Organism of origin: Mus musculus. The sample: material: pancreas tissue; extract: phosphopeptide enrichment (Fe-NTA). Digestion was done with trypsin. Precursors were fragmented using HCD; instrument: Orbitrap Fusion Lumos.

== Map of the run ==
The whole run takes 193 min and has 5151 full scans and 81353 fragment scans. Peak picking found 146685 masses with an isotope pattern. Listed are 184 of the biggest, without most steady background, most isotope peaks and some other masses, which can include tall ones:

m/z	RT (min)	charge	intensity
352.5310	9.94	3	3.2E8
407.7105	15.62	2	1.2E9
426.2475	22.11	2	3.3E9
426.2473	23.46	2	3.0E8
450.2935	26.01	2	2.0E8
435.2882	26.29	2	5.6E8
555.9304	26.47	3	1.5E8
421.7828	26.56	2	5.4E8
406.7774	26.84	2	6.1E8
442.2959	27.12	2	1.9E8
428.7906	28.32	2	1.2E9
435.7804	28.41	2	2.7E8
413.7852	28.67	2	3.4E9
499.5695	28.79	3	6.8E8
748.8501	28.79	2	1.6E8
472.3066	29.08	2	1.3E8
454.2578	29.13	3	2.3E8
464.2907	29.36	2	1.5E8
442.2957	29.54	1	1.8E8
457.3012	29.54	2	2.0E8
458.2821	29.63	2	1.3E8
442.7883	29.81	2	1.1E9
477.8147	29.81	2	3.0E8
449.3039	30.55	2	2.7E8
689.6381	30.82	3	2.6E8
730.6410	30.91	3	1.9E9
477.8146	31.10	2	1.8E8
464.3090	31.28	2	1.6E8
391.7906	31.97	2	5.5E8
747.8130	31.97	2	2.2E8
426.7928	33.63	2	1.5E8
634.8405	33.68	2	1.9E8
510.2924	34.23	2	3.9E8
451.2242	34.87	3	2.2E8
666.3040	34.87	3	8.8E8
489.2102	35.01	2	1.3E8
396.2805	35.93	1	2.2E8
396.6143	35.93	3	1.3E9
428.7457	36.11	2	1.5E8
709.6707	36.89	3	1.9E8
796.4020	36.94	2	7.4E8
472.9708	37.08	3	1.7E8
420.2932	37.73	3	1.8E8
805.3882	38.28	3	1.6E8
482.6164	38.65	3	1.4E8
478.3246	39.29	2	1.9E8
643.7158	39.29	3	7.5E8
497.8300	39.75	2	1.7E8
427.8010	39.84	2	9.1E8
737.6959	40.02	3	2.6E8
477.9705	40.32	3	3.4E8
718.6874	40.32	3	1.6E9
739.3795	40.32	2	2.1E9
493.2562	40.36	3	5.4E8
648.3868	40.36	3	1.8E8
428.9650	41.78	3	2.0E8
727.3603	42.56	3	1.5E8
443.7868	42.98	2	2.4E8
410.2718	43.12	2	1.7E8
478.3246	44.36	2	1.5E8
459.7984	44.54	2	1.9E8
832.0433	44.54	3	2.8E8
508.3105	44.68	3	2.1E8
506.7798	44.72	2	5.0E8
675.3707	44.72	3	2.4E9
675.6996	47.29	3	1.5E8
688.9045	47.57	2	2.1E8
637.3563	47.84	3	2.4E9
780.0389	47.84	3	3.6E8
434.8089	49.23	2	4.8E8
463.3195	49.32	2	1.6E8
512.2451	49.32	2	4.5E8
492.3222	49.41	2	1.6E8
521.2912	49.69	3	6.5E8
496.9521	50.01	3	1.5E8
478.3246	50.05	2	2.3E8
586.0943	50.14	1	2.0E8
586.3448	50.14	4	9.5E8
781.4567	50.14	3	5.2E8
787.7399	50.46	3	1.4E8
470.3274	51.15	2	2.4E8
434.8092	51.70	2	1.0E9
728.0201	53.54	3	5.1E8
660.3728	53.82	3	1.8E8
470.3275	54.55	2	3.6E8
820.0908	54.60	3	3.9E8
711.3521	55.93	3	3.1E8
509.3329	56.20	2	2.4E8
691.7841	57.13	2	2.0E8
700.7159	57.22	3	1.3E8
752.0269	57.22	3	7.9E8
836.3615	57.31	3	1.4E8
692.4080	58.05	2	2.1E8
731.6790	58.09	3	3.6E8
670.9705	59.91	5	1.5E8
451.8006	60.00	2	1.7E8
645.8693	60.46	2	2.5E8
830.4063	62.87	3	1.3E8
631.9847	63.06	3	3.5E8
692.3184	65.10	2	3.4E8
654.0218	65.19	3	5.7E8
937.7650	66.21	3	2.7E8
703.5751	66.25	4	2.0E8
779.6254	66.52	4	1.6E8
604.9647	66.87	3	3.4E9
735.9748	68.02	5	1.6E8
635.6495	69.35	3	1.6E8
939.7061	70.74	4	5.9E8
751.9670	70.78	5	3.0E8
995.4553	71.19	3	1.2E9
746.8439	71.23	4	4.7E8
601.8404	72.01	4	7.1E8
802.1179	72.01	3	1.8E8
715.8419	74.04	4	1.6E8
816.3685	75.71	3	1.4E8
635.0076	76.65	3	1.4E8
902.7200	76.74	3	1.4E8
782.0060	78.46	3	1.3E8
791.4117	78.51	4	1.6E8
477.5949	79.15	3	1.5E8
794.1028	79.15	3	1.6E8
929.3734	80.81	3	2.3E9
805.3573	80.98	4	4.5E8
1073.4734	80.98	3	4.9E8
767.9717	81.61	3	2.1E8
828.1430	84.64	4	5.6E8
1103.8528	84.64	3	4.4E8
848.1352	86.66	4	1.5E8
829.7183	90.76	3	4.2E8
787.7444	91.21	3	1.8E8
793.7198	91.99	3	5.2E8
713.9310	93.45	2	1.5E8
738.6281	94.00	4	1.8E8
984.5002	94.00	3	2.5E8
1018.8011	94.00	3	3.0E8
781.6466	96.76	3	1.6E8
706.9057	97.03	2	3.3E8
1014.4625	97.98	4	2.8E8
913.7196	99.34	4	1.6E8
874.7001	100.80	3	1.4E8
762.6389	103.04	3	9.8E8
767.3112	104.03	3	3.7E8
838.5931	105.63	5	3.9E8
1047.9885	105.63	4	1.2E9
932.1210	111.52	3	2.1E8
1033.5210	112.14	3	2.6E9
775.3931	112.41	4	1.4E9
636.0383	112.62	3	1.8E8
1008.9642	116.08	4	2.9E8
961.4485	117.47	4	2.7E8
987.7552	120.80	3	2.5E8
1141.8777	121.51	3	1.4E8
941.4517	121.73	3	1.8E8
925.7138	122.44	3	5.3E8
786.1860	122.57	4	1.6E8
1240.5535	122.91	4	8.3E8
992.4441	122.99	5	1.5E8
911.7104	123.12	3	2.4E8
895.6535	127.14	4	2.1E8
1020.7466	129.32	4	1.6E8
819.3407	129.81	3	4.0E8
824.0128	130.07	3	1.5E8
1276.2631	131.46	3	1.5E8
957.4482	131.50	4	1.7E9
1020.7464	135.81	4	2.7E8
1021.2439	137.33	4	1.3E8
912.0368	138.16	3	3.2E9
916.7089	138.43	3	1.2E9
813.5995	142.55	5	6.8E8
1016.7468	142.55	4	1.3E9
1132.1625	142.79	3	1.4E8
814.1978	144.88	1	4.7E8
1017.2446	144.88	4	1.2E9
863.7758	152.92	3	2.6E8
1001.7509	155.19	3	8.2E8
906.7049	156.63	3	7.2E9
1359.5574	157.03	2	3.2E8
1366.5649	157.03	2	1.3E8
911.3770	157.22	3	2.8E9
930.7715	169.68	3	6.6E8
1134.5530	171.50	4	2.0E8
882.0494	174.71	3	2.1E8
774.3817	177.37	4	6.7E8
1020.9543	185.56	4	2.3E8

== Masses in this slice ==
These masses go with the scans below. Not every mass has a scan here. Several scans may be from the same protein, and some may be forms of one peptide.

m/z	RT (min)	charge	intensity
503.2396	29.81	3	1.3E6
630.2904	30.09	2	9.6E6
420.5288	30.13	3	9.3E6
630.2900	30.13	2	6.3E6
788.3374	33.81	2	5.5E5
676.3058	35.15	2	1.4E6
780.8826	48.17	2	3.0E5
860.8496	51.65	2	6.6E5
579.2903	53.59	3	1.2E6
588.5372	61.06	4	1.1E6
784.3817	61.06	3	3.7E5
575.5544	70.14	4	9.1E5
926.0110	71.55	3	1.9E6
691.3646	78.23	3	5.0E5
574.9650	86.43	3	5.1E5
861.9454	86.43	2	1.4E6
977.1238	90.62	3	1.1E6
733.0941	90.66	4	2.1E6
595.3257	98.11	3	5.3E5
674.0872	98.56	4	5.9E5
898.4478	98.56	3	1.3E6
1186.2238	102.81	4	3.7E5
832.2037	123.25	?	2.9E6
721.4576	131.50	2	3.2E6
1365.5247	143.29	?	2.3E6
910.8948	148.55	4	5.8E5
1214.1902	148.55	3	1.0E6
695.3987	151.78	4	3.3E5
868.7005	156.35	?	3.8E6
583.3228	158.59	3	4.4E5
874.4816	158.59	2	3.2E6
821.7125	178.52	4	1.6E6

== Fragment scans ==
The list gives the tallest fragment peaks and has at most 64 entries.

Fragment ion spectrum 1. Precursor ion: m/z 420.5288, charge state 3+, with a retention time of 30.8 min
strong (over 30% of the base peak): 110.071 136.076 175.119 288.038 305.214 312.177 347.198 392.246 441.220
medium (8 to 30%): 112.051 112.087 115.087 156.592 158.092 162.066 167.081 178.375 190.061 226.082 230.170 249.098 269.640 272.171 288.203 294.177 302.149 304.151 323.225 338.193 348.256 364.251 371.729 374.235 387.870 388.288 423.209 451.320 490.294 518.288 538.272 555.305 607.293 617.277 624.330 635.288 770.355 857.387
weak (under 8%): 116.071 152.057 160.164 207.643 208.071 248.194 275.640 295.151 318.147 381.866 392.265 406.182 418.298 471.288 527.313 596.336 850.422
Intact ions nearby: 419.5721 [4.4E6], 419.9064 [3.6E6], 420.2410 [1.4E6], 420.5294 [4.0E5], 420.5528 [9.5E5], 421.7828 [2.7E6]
Assigned peaks: y1 +R (175.119); y2 +H (312.177); y2^2 (156.592); y3 +E (441.220); y4 +P (538.272); y4^2 (269.640); b1 +(tmtpro)-S (392.246); b2 +Y (555.305); y1-NH3 (158.092); y2-NH3 (295.151); y3-H2O (423.209); y5-H3PO4 (607.293); y5-H3PO4^2 (304.151); y6-H3PO4 (770.355); b3-H3PO4 (624.330); b5-H3PO4 (850.422); a1 (364.251); a2 (527.313); prec-H3PO4^3 (387.870); immonium H (110.071); immonium R-NH3 (112.087); immonium Y (136.076); tag ion (305.214)
Suggested sequence: (tmtpro)-SYS(ph)PEHR
How sure: high

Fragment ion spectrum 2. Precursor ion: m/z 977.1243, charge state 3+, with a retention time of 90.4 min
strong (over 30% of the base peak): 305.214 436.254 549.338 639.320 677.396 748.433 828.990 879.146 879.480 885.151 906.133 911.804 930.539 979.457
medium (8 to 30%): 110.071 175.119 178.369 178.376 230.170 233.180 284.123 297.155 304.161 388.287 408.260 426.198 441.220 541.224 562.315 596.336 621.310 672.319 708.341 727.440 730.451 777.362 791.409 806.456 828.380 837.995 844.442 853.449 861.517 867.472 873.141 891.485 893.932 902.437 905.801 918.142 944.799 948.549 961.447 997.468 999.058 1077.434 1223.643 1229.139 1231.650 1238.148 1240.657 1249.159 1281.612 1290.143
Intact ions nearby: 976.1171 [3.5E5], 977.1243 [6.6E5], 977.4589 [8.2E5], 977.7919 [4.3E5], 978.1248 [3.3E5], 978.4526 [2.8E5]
Assigned peaks: y1 +R (175.119); y2 +E (304.161); y3 +H (441.220); y5 +PT (639.320); y9 (1077.434); b1 +(tmtpro)-M (436.254); b2 +L (549.338); b3 +Q (677.396); b4 +A (748.433); b5 +I (861.517); y5-H2O (621.310); y6-H3PO4 (708.341); y9-H3PO4 (979.457); y13-H3PO4^2 (902.437); b6-H3PO4 (930.539); b8-H3PO4^2 (730.451); a1 (408.260); immonium H (110.071); tag ion (305.214)
Suggested sequence: (tmtpro)-MLQAIS(ph)PK(tmtpro)QS(ph)PSSS(ph)PTHER
How sure: fairly high

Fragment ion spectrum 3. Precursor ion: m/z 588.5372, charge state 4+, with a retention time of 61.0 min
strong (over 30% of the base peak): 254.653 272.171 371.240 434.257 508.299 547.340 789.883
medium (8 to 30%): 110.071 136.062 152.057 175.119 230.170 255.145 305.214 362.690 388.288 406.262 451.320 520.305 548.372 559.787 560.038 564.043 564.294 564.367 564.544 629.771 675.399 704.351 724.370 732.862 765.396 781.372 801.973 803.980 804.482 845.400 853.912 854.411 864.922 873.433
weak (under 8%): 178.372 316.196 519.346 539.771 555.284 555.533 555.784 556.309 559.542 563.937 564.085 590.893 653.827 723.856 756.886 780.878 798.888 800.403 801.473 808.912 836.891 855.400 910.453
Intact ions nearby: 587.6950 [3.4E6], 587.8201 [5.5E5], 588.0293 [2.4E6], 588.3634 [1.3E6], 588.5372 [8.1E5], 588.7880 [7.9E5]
Assigned peaks: y1 +R (175.119); y2 +P (272.171); y3 +V (371.240); y4 +H (508.299); y4^2 (254.653); y6 +SE (724.370); y6^2 (362.690); b1 +(tmtpro)-E (434.257); b2 +I (547.340); b3 +Q (675.399); y2-NH3 (255.145); y11-H3PO4^2 (653.827); y12-H3PO4^2 (704.351); y13-H3PO4^2 (732.862); y14-H3PO4^2 (789.883); y15-H3PO4^2 (853.912); y16-H3PO4^2 (910.453); b11-H3PO4^2 (765.396); b12-H3PO4^2 (808.912); b13-H3PO4^2 (873.433); a1 (406.262); a2 (519.346); prec-H3PO4^4 (564.043); immonium H (110.071); tag ion (305.214); prec-H3PO4^4 isotope (564.294); prec-H3PO4^4 2nd isotope (564.544); y15-H3PO4^2 isotope (854.411)
Suggested sequence: (tmtpro)-EIQNGTLRES(ph)DSEHVPR
How sure: fairly high
Runners-up: (tmtpro)-EIQNGT(ph)LRESDSEHVPR (very low)

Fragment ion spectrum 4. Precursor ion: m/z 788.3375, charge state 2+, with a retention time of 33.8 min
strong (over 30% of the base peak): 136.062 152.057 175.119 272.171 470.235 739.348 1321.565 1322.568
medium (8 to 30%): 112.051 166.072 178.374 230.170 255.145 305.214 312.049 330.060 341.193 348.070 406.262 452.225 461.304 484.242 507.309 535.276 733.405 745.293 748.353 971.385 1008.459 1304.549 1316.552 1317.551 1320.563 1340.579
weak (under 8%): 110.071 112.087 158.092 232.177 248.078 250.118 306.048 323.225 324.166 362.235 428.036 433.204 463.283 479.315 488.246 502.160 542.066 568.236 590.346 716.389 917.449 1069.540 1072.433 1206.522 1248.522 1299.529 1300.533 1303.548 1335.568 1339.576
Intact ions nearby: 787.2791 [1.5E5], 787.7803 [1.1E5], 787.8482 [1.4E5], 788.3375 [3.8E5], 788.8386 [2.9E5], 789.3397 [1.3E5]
Assigned peaks: y1 +R (175.119); y2 +P (272.171); b1 +(tmtpro)-T (406.262); b2 +T (507.309); b4 +PE (733.405); b6 +C(cam)D (1008.459); y1-NH3 (158.092); y2-NH3 (255.145); y3-H3PO4 (341.193); y4-H3PO4 (470.235); y6-H3PO4 (745.293); y8-H3PO4 (971.385); y9-H3PO4 (1072.433); b8-H3PO4 (1206.522); a2 (479.315); prec-H3PO4^2 (739.348); int(PEC(cam)D) (502.160); immonium R-NH3 (112.087); tag ion (305.214)
Suggested sequence: (tmtpro)-TTPEC(cam)DES(ph)PR
How sure: high

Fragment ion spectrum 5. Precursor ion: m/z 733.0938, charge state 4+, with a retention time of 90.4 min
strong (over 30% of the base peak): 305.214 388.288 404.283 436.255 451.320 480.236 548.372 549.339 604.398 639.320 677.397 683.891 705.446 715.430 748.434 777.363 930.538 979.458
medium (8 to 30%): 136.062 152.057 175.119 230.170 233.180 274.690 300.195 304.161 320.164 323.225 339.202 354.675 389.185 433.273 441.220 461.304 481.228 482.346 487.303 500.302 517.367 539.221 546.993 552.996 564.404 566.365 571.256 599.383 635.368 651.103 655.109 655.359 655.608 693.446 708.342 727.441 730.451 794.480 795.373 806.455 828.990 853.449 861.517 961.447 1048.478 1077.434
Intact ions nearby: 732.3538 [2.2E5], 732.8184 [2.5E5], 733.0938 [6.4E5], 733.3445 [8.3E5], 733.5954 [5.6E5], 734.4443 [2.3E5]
The same neutral mass as scan 2, in a different charge state and at about the same time. The peaks in common include that scan's b3, b4, b5, y1, y2, y3, y5 and y9.
Assigned peaks: y1 +R (175.119); y2 +E (304.161); y3 +H (441.220); y5 +PT (639.320); y5^2 (320.164); y9 (1077.434); y9^2 (539.221); b1 +(tmtpro)-M (436.255); b2 +L (549.339); b3 +Q (677.397); b4 +A (748.434); b5 +I (861.517); y6-H3PO4 (708.342); y6-H3PO4^2 (354.675); y7-H3PO4 (795.373); y9-H3PO4 (979.458); b6-H3PO4 (930.538); b8-H3PO4^2 (730.451); b9-H3PO4^2 (794.480); tag ion (305.214)
Suggested sequence: (tmtpro)-MLQAIS(ph)PK(tmtpro)QS(ph)PSSS(ph)PTHER
How sure: high

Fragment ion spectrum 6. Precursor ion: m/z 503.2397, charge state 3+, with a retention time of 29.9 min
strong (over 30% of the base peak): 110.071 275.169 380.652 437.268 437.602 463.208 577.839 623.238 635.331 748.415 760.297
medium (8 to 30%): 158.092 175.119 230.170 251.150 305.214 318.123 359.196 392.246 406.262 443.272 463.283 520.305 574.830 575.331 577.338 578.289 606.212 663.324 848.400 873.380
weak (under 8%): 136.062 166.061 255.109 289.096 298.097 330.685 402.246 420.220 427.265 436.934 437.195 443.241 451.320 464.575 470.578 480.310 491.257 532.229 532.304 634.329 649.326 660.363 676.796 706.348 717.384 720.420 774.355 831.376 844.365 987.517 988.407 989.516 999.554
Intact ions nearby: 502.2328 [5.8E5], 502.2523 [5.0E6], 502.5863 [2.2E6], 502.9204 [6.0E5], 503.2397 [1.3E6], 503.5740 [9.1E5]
Assigned peaks: y1 +R (175.119); y4 +GAC(cam) (463.208); y5 +C(cam) (623.238); y6 +H (760.297); y6^2 (380.652); y7 +L (873.380); y7^2 (437.195); y8 +D (988.407); b1 +(tmtpro)-S (392.246); b2 +Q (520.305); b3 +D (635.331); b4 +L (748.415); b5^2 +H (443.241); y1-NH3 (158.092); y2-NH3 (318.123); y5-NH3 (606.212); a4 (720.420); int(LH) (251.150); int(C(cam)GA) (289.096); int(HC(cam)) (298.097); immonium H (110.071); tag ion (305.214)
Suggested sequence: (tmtpro)-SQDLHC(cam)GAC(cam)R
How sure: high

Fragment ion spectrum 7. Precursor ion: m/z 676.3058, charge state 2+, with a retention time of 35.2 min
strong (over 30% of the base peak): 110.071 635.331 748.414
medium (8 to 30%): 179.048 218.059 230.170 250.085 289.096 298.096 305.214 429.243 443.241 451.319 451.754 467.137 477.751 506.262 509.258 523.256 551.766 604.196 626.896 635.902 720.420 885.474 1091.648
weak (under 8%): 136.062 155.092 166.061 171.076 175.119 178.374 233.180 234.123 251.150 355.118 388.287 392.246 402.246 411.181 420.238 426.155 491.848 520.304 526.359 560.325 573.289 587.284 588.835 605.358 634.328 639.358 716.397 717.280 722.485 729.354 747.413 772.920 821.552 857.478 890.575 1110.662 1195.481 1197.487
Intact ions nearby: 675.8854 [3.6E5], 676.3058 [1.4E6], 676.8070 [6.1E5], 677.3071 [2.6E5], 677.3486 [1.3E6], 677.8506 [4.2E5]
Relative to scan 6, this peptide measures about 156.10 Da lighter. Shared peaks include scan 6's b1, b2, b3, b4 and b5^2. Moved by the same mass: scan 6's y5 to 467.137 (y4 here), y6 to 604.196 (y5 here), y7 to 717.280 (y6 here).
Assigned peaks: y1 +C(cam) (179.048); y2 +A (250.085); y4 +C(cam)G (467.137); y5 +H (604.196); y6 +L (717.280); b1 +(tmtpro)-S (392.246); b2 +Q (520.304); b3 +D (635.331); b4 +L (748.414); b5 +H (885.474); b5^2 (443.241); b6^2 +C(cam) (523.256); b7^2 +G (551.766); b8^2 +A (587.284); y3-H2O (289.096); a4 (720.420); a5 (857.478); int(C(cam)G) (218.059); int(LH) (251.150); int(HC(cam)) (298.096); int(HC(cam)G) (355.118); int(LHC(cam)) (411.181); int(HC(cam)GA) (426.155); immonium H (110.071); tag ion (305.214)
Suggested sequence: (tmtpro)-SQDLHC(cam)GAC(cam)
How sure: high

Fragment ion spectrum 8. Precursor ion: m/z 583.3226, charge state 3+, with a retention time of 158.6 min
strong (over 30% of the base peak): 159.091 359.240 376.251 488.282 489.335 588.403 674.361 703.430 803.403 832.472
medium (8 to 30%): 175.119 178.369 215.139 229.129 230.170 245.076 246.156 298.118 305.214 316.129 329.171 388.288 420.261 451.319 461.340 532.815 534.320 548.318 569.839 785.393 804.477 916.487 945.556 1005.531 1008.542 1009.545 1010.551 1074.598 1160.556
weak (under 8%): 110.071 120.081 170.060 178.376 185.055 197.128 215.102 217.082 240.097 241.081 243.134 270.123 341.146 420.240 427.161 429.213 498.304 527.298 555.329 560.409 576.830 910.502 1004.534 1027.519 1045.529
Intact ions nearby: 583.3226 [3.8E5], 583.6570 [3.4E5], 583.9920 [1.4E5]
Assigned peaks: y1 +R (175.119); y2 +A (246.156); y3 +I (359.240); y4 +E (488.282); y5 +W (674.361); y6 +E (803.403); y7 +L (916.487); y8 +E (1045.529); y9 +D (1160.556); b1 +(tmtpro)-A (376.251); b2 +L (489.335); b3 +V (588.403); b4 +D (703.430); b5 +E (832.472); b6 +L (945.556); b7 +E (1074.598); y2-NH3 (229.129); y5-NH3^2 (329.171); y6-H2O (785.393); y8-H2O (1027.519); a2 (461.340); a3 (560.409); a5 (804.477); int(VD) (215.102); int(EL-CO) (215.139); int(DE-CO) (217.082); int(EL) (243.134); int(DE) (245.076); int(EW-H2O) (298.118); int(EW) (316.129); int(LEW) (429.213); immonium W (159.091); tag ion (305.214)
Suggested sequence: (tmtpro)-ALVDELEWEIAR
How sure: high

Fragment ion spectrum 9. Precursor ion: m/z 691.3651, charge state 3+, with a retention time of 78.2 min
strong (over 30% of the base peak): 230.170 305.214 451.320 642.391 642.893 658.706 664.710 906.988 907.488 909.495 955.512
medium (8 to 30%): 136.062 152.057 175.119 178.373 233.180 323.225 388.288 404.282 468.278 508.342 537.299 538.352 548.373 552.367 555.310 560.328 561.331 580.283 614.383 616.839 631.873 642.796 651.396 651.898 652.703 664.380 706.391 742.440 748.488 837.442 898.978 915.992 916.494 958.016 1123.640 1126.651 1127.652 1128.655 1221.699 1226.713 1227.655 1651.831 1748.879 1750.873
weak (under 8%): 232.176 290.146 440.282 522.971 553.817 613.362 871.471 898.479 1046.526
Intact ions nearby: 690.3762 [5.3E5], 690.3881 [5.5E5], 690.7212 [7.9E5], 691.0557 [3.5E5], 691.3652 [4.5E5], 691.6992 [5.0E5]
Assigned peaks: y1 +K(tmtpro) (451.320); y2 +Y (614.383); y3 +Q (742.440); b1 +(tmtpro)-Y (468.278); b2 +S (555.310); b5 +PGQ (837.442); b7^2 +LR (553.817); b2-H2O (537.299); b9-H3PO4^2 (616.839); a1 (440.282); prec-H3PO4^3 (658.706); tag ion (305.214)
Suggested sequence: (tmtpro)-YSPGQLRGS(ph)QYK(tmtpro)
How sure: fairly high

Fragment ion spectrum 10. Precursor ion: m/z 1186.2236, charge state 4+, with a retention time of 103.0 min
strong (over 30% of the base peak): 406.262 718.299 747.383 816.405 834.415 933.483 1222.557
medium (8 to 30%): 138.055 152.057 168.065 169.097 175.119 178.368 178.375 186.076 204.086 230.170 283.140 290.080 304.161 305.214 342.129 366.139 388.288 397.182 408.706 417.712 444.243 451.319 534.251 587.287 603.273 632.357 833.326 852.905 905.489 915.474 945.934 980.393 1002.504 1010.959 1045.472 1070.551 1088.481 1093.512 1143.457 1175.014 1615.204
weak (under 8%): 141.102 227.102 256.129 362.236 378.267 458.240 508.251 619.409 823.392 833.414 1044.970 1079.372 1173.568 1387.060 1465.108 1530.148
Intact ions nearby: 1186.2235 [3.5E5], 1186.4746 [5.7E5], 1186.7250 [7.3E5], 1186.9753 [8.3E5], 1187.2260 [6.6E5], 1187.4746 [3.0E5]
Assigned peaks: y1 +R (175.119); y2 +E (304.161); y4 +TE (534.251); b1 +(tmtpro)-T (406.262); b3 +PE (632.357); b4 +D (747.383); b5 +S (834.415); b6 +V (933.483); b7 +C(cam) (1093.512); b8 +E (1222.557); y5-H3PO4 (603.273); y6-H3PO4 (718.299); y7-H3PO4 (833.326); y8-H3PO4 (980.393); y9-H3PO4 (1143.457); y11-H3PO4^2 (852.905); y13-H3PO4^2 (945.934); b5-H2O (816.405); b6-H2O (915.474); a1 (378.267); a6 (905.489); int(PA-CO) (141.102); int(PA) (169.097); int(PE) (227.102); int(PAN) (283.140); int(C(cam)E) (290.080); int(PED) (342.129); int(PANN) (397.182); tag ion (305.214)
Suggested sequence: (tmtpro)-TPEDSVC(cam)EPANNGVS(ph)EEEES(ph)EGEK(tmtpro)EYFDDS(ph)TEER
How sure: high

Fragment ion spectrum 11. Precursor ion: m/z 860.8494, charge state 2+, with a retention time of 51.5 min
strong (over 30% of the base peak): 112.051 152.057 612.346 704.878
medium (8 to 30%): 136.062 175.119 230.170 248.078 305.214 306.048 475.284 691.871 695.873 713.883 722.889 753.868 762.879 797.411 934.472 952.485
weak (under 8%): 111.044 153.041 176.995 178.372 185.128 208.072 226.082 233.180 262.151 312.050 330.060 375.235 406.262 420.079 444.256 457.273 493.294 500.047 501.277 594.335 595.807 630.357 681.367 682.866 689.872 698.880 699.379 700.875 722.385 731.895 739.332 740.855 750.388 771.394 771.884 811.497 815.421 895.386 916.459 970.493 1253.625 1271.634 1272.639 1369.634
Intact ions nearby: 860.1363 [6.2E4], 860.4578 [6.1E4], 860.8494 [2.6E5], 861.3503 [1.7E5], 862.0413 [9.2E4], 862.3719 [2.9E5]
Assigned peaks: y1 +R (175.119); y2 +S (262.151); y3 +L (375.235); b1 +(tmtpro)-T (406.262); y4-H3PO4 (444.256); y6-H3PO4 (612.346); y7-H3PO4 (699.379); b2-H3PO4 (475.284); b4-H3PO4 (739.332); tag ion (305.214)
Suggested sequence: (tmtpro)-TS(ph)PS(ph)SSPAS(ph)LSR
How sure: low
Runners-up: (tmtpro)-TS(ph)PS(ph)SS(ph)PASLSR (very low); (tmtpro)-TS(ph)PSS(ph)SPAS(ph)LSR (very low); (tmtpro)-TSPS(ph)S(ph)SPAS(ph)LSR (very low)

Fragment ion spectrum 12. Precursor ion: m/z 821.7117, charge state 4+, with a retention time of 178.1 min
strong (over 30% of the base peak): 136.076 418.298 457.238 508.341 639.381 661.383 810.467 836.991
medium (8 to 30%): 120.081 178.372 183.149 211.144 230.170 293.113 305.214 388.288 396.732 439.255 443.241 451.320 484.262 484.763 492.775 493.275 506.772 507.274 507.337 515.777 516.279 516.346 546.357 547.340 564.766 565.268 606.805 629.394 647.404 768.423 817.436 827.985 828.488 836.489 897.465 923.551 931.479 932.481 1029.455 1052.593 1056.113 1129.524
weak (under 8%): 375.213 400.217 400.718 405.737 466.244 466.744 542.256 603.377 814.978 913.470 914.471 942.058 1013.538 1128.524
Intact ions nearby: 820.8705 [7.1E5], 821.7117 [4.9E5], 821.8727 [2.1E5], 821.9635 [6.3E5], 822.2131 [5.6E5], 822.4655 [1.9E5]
Assigned peaks: y1 +K(tmtpro) (451.320); y2 +G (508.341); y3 +M (639.381); y4 +E (768.423); y5 +E (897.465); b1 +(tmtpro)-I (418.298); b2 +Q (546.357); b3 +T (647.404); b4 +Y (810.467); b5 +L (923.551); b6 +E (1052.593); b9^2 +STK(tmtpro) (836.991); b11^2 +PI (942.058); b13^2 +ID (1056.113); b3-H2O (629.394); b9-H2O^2 (827.985); int(PI-CO) (183.149); int(PI) (211.144); int(YE) (293.113); int(PIID) (439.255); immonium Y (136.076); tag ion (305.214); b9-H2O^2 isotope (828.488)
Suggested sequence: (tmtpro)-IQTYLESTK(tmtpro)PIIDLYEEMGK(tmtpro)
How sure: high

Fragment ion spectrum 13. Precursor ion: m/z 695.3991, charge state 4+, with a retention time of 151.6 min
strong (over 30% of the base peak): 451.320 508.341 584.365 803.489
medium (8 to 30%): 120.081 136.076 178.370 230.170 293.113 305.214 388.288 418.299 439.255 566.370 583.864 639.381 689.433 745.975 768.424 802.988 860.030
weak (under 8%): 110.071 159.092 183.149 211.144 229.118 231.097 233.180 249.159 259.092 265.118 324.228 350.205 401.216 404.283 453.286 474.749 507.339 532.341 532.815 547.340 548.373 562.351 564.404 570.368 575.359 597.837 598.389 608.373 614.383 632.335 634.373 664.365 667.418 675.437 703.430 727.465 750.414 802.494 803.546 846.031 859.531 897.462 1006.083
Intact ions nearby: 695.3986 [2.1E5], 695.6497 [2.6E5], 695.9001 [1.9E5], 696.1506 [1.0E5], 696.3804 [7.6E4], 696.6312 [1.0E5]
Compared with scan 12, the neutral mass is about 505.25 Da lighter. The peaks in common include that scan's b1, y1, y2, y3, y4 and y5. Shifted by that mass, divided by the ion's charge: scan 12's b6 to 547.340 (b2 here), b9^2 to 584.365 (b5^2 here), b11^2 to 689.433 (b7^2 here), b13^2 to 803.489 (b9^2 here).
Assigned peaks: y1 +K(tmtpro) (451.320); y2 +G (508.341); y3 +M (639.381); y4 +E (768.424); y5 +E (897.462); b1 +(tmtpro)-L (418.299); b2 +E (547.340); b3 +S (634.373); b5^2 +TK(tmtpro) (584.365); b7^2 +PI (689.433); b8^2 +I (745.975); b9^2 +D (803.489); b10^2 +L (860.030); b12^2 +YE (1006.083); y4-H2O (750.414); b5-H2O^2 (575.359); int(PI-CO) (183.149); int(PI) (211.144); int(ID) (229.118); int(EE-CO) (231.097); int(EE) (259.092); int(YE-CO) (265.118); int(YE) (293.113); int(PII) (324.228); int(PIID) (439.255); immonium Y (136.076); tag ion (305.214)
Suggested sequence: (tmtpro)-LESTK(tmtpro)PIIDLYEEMGK(tmtpro)
How sure: high

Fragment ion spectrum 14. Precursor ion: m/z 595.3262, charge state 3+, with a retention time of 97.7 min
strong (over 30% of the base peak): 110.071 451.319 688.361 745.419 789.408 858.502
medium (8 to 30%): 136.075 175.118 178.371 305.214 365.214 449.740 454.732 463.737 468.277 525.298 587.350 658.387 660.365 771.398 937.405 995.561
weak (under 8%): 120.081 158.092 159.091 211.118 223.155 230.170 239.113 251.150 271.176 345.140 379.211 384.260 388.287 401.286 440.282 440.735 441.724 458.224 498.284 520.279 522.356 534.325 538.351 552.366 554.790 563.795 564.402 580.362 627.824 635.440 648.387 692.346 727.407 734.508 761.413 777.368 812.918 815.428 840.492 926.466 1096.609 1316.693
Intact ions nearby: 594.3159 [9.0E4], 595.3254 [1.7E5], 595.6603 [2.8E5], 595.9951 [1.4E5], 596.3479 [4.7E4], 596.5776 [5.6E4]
Assigned peaks: y1 +R (175.118); y3 +LL (401.286); y5 +GE (587.350); y6 +A (658.387); y7 +S (745.419); y8 +L (858.502); y9 +H (995.561); y9^2 (498.284); y10 +T (1096.609); y12 +GY (1316.693); b1 +(tmtpro)-Y (468.277); b2 +G (525.298); b3 +Y (688.361); b4 +T (789.408); b5 +H (926.466); b5^2 (463.737); b6^2 +L (520.279); b7^2 +S (563.795); b9^2 +AG (627.824); b10^2 +E (692.346); y1-NH3 (158.092); y2-NH3 (271.176); y3-NH3 (384.260); y7-H2O (727.407); y8-H2O (840.492); b4-H2O (771.398); b5-H2O^2 (454.732); b7-H2O^2 (554.790); a1 (440.282); a3 (660.365); a4 (761.413); int(TH-CO) (211.118); int(HL-CO) (223.155); int(TH) (239.113); int(HL) (251.150); int(SAGE) (345.140); immonium H (110.071); immonium Y (136.075); tag ion (305.214)
Suggested sequence: (tmtpro)-YGYTHLSAGELLR
How sure: high

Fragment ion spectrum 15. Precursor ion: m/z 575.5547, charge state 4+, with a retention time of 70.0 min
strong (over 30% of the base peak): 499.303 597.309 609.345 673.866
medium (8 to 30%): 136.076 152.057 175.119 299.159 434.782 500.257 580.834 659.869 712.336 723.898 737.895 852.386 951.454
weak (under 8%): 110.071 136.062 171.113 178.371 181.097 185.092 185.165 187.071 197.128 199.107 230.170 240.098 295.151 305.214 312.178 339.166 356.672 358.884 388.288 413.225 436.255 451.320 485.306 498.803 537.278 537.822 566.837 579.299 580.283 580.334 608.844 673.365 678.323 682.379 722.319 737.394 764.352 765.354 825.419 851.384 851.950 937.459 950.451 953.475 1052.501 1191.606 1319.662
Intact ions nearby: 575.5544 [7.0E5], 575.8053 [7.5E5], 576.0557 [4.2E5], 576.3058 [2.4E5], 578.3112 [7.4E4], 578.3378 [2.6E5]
Assigned peaks: y1 +R (175.119); y2 +H (312.178); y3 +T (413.225); y4 +S (500.257); y5 +P (597.309); y5^2 (299.159); y6 +D (712.336); y6^2 (356.672); y7 +I (825.419); y8 +Q (953.475); b1 +(tmtpro)-M (436.255); b2^2 +K(tmtpro) (434.782); b3^2 +E (499.303); b4^2 +Y (580.834); b5^2 +G (609.345); b6^2 +E (673.866); b7^2 +Q (737.895); b9^2 +ID (851.950); y2-NH3 (295.151); y5-H2O (579.299); y5-NH3 (580.283); int(PS) (185.092); int(GE) (187.071); immonium H (110.071); immonium Y (136.076); tag ion (305.214)
Suggested sequence: (tmtpro)-MK(tmtpro)EYGEQIDPSTHR
How sure: high

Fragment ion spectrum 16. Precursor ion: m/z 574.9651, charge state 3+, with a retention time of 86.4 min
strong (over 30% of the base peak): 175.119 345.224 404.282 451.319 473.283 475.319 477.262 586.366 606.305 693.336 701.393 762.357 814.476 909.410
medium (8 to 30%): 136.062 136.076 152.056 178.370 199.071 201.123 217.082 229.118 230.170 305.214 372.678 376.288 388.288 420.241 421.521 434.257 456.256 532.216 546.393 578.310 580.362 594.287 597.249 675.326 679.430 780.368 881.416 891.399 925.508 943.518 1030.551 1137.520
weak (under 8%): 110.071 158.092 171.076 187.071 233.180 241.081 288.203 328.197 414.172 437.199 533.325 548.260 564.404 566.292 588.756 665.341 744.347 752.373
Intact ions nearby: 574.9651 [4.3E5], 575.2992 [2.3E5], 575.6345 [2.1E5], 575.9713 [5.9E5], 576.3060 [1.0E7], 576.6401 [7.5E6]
Assigned peaks: y1 +R (175.119); y2 +I (288.203); y3 +G (345.224); y4 +Q (473.283); y5 +L (586.366); y6 +D (701.393); y7 +L (814.476); y8 +E (943.518); y9 +S (1030.551); b1 +(tmtpro)-N(deam) (420.241); b2 +G (477.262); b3 +E (606.305); b4 +S (693.336); b5 +S (780.368); b6 +E (909.410); b8 +LD (1137.520); y1-NH3 (158.092); y3-NH3 (328.197); y4-NH3 (456.256); y8-H2O (925.508); b4-H2O (675.326); b5-H2O (762.357); b6-H2O (891.399); a3 (578.310); a4 (665.341); a5 (752.373); a6 (881.416); int(GE) (187.071); int(ES-H2O) (199.071); int(LD-CO) (201.123); int(ES) (217.082); int(LD) (229.118); tag ion (305.214)
Suggested sequence: (tmtpro)-N(deam)GESSELDLQGIR
How sure: high

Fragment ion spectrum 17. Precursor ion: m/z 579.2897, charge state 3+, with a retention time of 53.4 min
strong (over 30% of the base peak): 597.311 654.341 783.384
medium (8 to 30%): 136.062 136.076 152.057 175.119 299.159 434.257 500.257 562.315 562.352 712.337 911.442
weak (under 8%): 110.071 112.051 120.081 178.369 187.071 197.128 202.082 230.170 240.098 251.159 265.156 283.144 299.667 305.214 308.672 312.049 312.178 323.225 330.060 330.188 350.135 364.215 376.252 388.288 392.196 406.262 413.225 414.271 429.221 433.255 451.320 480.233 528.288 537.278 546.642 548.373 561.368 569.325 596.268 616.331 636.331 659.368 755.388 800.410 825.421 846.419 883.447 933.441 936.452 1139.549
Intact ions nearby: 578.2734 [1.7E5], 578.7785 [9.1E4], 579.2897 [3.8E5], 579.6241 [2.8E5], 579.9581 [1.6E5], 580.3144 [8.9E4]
Against scan 15, this peptide measures about 563.34 Da lighter. Shared peaks include that scan's y1, y2, y3, y4, y5^2, y6 and y7.
Assigned peaks: y1 +R (175.119); y2 +H (312.178); y3 +T (413.225); y4 +S (500.257); y5^2 +P (299.159); y6 +D (712.337); y7 +I (825.421); b1 +(tmtpro)-E (434.257); b3 +YG (654.341); b4 +E (783.384); b5 +Q (911.442); b7 +ID (1139.549); y8-NH3 (936.452); b3-H2O (636.331); a1 (406.262); a2 (569.325); a4 (755.388); a5 (883.447); int(GE) (187.071); int(YGE) (350.135); immonium H (110.071); immonium Y (136.076); tag ion (305.214)
Suggested sequence: (tmtpro)-EYGEQIDPSTHR
How sure: high

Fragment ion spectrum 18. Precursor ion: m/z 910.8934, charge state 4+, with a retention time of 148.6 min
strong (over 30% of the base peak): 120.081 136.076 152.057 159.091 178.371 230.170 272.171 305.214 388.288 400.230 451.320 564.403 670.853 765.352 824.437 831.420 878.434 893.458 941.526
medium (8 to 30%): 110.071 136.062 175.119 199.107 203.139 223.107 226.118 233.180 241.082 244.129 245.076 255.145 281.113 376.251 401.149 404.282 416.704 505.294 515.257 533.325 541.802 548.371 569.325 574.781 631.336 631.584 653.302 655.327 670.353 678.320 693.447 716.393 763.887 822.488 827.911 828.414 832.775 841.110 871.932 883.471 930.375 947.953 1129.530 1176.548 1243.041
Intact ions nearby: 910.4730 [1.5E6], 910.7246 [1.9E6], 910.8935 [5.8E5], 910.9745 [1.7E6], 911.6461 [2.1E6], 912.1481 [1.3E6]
Assigned peaks: y1 +R (175.119); y2 +P (272.171); y3 +Q (400.230); y4 +D (515.257); y5 +Y (678.320); y6 +S (765.352); y7 +L (878.434); b1 +(tmtpro)-A (376.251); b2 +E (505.294); b5 +ET(ph)D (930.375); y2-NH3 (255.145); immonium F (120.081); immonium Y (136.076); tag ion (305.214)
Suggested sequence: (tmtpro)-AEET(ph)DVDDEFERPTMSFESYLSYDQPR
How sure: fairly high

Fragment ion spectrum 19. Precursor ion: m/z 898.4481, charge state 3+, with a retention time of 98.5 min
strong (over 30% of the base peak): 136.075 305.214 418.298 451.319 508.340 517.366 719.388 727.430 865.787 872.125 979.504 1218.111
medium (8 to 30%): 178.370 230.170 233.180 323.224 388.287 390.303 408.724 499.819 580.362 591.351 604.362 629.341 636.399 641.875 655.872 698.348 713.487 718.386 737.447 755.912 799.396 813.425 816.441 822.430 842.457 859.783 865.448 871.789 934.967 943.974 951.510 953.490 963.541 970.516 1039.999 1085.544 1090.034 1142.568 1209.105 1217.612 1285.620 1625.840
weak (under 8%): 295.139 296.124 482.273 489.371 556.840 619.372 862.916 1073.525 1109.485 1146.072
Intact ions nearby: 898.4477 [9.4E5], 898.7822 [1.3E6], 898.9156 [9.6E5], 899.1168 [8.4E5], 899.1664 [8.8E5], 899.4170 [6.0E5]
Assigned peaks: y1 +K(tmtpro) (451.319); y2 +E (580.362); y3 +F (727.430); y4 +D (842.457); y5 +Q (970.516); y6 +D (1085.544); y8 +AE (1285.620); b1 +(tmtpro)-L (418.298); b2 +V (517.366); b4 +PV (713.487); b6^2 +ER (499.819); b7^2 +N (556.840); y5-NH3 (953.490); y15-H3PO4^2 (1039.999); b8-H3PO4^2 (591.351); b9-H3PO4^2 (655.872); b11-H3PO4^2 (755.912); b12-H3PO4 (1625.840); b12-H3PO4^2 (813.425); b14-H3PO4^2 (934.967); a1 (390.303); a2 (489.371); prec-H3PO4^3 (865.787); int(PVER) (482.273); tag ion (305.214)
Suggested sequence: (tmtpro)-LVPVERNS(ph)EAEDQDFEK(tmtpro)
How sure: high

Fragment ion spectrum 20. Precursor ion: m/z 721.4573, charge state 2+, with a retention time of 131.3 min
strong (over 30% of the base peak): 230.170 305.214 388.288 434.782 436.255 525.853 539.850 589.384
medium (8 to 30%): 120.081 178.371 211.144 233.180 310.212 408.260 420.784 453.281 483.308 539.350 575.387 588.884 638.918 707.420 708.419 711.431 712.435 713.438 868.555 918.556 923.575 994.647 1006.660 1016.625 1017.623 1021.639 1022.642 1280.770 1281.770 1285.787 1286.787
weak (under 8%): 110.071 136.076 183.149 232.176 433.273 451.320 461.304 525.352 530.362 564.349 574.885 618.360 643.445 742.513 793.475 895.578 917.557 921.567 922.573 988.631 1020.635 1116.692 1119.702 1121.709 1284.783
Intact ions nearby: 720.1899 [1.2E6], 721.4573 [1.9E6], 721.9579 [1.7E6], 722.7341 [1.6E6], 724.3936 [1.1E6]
Assigned peaks: y6 (1006.660); b1 +(tmtpro)-M (436.255); b2 +K(tmtpro) (868.555); b4^2 +PL (539.850); b5^2 +V (589.384); b6^2 +V (638.918); a1 (408.260); int(PLV) (310.212); int(K(tmtpro)PL) (643.445); int(K(tmtpro)PLV) (742.513); immonium F (120.081); tag ion (305.214)
Suggested sequence: (tmtpro)-MK(tmtpro)PLVVF
How sure: fairly high

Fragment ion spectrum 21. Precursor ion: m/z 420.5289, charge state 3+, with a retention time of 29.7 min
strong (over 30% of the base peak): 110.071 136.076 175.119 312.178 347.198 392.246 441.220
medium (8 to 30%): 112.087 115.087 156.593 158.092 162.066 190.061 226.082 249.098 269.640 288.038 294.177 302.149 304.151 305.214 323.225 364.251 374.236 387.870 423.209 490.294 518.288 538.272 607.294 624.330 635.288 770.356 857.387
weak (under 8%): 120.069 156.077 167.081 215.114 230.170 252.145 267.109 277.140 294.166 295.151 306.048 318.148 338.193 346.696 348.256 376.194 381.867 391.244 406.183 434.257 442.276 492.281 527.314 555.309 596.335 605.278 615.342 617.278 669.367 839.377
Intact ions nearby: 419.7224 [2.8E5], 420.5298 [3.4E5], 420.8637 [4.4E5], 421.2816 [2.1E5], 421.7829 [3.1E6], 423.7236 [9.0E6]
Same precursor as scan 1. Recurring here: scan 1's b1, b2, y1, y2, y2^2, y3, y4 and y4^2.
Assigned peaks: y1 +R (175.119); y2 +H (312.178); y2^2 (156.593); y3 +E (441.220); y4 +P (538.272); y4^2 (269.640); b1 +(tmtpro)-S (392.246); b2 +Y (555.309); y1-NH3 (158.092); y2-H2O (294.166); y2-NH3 (295.151); y3-H2O (423.209); y5-H3PO4 (607.294); y5-H3PO4^2 (304.151); y6-H3PO4 (770.356); b3-H3PO4 (624.330); a1 (364.251); a2 (527.314); prec-H3PO4^3 (387.870); int(EH-H2O) (249.098); int(EH) (267.109); immonium H (110.071); immonium R-NH3 (112.087); immonium Y (136.076); tag ion (305.214)
Suggested sequence: (tmtpro)-SYS(ph)PEHR
How sure: high

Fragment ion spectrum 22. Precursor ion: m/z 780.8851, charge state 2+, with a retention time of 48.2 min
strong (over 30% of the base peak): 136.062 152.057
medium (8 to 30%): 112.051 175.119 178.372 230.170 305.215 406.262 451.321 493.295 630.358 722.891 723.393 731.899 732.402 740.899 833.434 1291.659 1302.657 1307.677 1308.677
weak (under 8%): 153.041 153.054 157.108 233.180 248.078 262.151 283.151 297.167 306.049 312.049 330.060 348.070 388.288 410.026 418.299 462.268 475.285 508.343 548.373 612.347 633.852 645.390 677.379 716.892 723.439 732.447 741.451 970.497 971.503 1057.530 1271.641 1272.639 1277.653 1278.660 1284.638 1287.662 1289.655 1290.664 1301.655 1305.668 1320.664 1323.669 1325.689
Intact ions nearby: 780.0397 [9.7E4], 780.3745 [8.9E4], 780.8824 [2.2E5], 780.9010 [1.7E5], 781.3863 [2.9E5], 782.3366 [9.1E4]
Assigned peaks: y1 +R (175.119); y2 +S (262.151); y4 +SL (462.268); y6 +PA (630.358); b1 +(tmtpro)-T (406.262); b2 +S (493.295); b4 +PS (677.379); y1-H2O (157.108); y6-H2O (612.347); y10-H3PO4 (970.497); y11-H3PO4 (1057.530); b2-H2O (475.285); b6-H3PO4 (833.434); prec-H3PO4^2 (731.899); tag ion (305.215); prec-H3PO4^2 isotope (732.402); y10-H3PO4 isotope (971.503)
Suggested sequence: (tmtpro)-TSPSSS(ph)PASLSR
How sure: fairly high
Runners-up: (tmtpro)-TSPSS(ph)SPASLSR (very low)

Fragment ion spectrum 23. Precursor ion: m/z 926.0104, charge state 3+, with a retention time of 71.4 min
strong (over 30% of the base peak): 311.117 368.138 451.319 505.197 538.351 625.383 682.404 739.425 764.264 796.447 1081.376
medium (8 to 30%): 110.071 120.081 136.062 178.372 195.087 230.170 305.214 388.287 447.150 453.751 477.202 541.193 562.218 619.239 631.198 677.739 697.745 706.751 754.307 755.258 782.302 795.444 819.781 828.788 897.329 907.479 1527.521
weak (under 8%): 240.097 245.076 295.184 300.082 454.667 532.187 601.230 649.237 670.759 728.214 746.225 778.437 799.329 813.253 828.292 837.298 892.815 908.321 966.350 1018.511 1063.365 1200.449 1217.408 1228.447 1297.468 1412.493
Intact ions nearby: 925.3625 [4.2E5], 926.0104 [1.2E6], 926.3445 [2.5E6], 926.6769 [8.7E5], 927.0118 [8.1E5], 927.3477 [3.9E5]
Assigned peaks: y1 +K(tmtpro) (451.319); y2 +S (538.351); y3 +S (625.383); y4 +G (682.404); y5 +G (739.425); y6 +G (796.447); b2 +(ac)-MH (311.117); b3 +G (368.138); b4 +H (505.197); b5 +G (562.218); b6 +G (619.239); b7 +Y (782.302); b8 +D (897.329); y6-H2O (778.437); y7-NH3 (907.479); y7-H2O^2 (453.751); b6-H2O (601.230); b9-H3PO4 (966.350); b10-H3PO4 (1081.376); b10-H3PO4^2 (541.193); b11-H3PO4 (1228.447); b14-H3PO4^2 (813.253); a4 (477.202); a7 (754.307); int(HG) (195.087); int(DE) (245.076); immonium H (110.071); immonium F (120.081); tag ion (305.214)
Suggested sequence: (ac)-MHGHGGYDS(ph)DFS(ph)DDEQGGGSSK(tmtpro)
How sure: high

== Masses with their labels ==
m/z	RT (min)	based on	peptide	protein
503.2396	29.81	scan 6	(tmtpro)-SQDLHC(cam)GAC(cam)R	Cnpy2
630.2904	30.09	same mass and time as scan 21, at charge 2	(tmtpro)-SYS(ph)PEHR	Eloa
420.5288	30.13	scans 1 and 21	(tmtpro)-SYS(ph)PEHR	Eloa
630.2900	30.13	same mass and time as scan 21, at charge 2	(tmtpro)-SYS(ph)PEHR	Eloa
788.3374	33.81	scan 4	(tmtpro)-TTPEC(cam)DES(ph)PR	Fra10ac1
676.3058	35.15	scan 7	(tmtpro)-SQDLHC(cam)GAC(cam)	Cnpy2
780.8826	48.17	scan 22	(tmtpro)-TSPSSS(ph)PASLSR (site uncertain)	Pcyt1a
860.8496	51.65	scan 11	(tmtpro)-TS(ph)PS(ph)SSPAS(ph)LSR (uncertain)	Pcyt1a, if the peptide is right
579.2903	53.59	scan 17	(tmtpro)-EYGEQIDPSTHR	Cnpy2
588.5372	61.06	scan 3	(tmtpro)-EIQNGTLRES(ph)DSEHVPR (site uncertain)	Ktn1
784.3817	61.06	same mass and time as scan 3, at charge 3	(tmtpro)-EIQNGTLRES(ph)DSEHVPR (site uncertain)	Ktn1
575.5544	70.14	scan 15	(tmtpro)-MK(tmtpro)EYGEQIDPSTHR	Cnpy2
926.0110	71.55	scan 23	(ac)-MHGHGGYDS(ph)DFS(ph)DDEQGGGSSK(tmtpro)	Fra10ac1
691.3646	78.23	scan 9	(tmtpro)-YSPGQLRGS(ph)QYK(tmtpro)	Mxra7
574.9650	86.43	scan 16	(tmtpro)-N(deam)GESSELDLQGIR	Cnpy2
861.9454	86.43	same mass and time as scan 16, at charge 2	(tmtpro)-N(deam)GESSELDLQGIR	Cnpy2
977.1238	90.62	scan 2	(tmtpro)-MLQAIS(ph)PK(tmtpro)QS(ph)PSSS(ph)PTHER	Pcyt1a
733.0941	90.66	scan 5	(tmtpro)-MLQAIS(ph)PK(tmtpro)QS(ph)PSSS(ph)PTHER	Pcyt1a
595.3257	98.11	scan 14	(tmtpro)-YGYTHLSAGELLR	Cmpk1
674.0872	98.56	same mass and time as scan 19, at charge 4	(tmtpro)-LVPVERNS(ph)EAEDQDFEK(tmtpro)	Eloa
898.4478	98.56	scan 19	(tmtpro)-LVPVERNS(ph)EAEDQDFEK(tmtpro)	Eloa
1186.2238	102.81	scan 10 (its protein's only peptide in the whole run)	(tmtpro)-TPEDSVC(cam)EPANNGVS(ph)EEEES(ph)EGEK(tmtpro)EYFDDS(ph)TEER	Srfbp1 (rests on one peptide)
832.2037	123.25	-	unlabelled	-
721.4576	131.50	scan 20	(tmtpro)-MK(tmtpro)PLVVF	Cmpk1
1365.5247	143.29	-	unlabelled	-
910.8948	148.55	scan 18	(tmtpro)-AEET(ph)DVDDEFERPTMSFESYLSYDQPR	Eloa
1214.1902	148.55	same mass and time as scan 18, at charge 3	(tmtpro)-AEET(ph)DVDDEFERPTMSFESYLSYDQPR	Eloa
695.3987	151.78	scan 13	(tmtpro)-LESTK(tmtpro)PIIDLYEEMGK(tmtpro)	Cmpk1
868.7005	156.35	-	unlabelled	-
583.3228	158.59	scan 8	(tmtpro)-ALVDELEWEIAR	Cnpy2
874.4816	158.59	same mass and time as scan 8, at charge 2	(tmtpro)-ALVDELEWEIAR	Cnpy2
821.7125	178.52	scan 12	(tmtpro)-IQTYLESTK(tmtpro)PIIDLYEEMGK(tmtpro)	Cmpk1

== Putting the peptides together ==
- Scans 1, 18, 19 and 21: 3 peptides of Elongin-A (Eloa, Q8CB77). These scans cover residues 75-91, 123-129 and 387-413 of its 773 residues.
- Scans 2, 5 and 22: 2 peptides of Choline-phosphate cytidylyltransferase A (Pcyt1a, P49586). These scans cover residues 310-328 and 342-353 of its 367 residues. Scan 11 may belong here too.
- Scans 4 and 23: 2 peptides of Protein FRA10AC1 homolog (Fra10ac1, Q8BP78). These scans cover residues 1-22 and 236-245 of its 315 residues.
- Scans 6, 7, 8, 15, 16 and 17: 6 peptides of Protein canopy homolog 2 (Cnpy2, Q9QXT0). These scans cover residues 23-44, 89-102 and 112-124 of its 182 residues.
- Scans 12, 13, 14 and 20: 4 peptides of UMP-CMP kinase (Cmpk1, Q9DBP5). These scans cover residues 1-7, 27-39 and 152-171 of its 196 residues.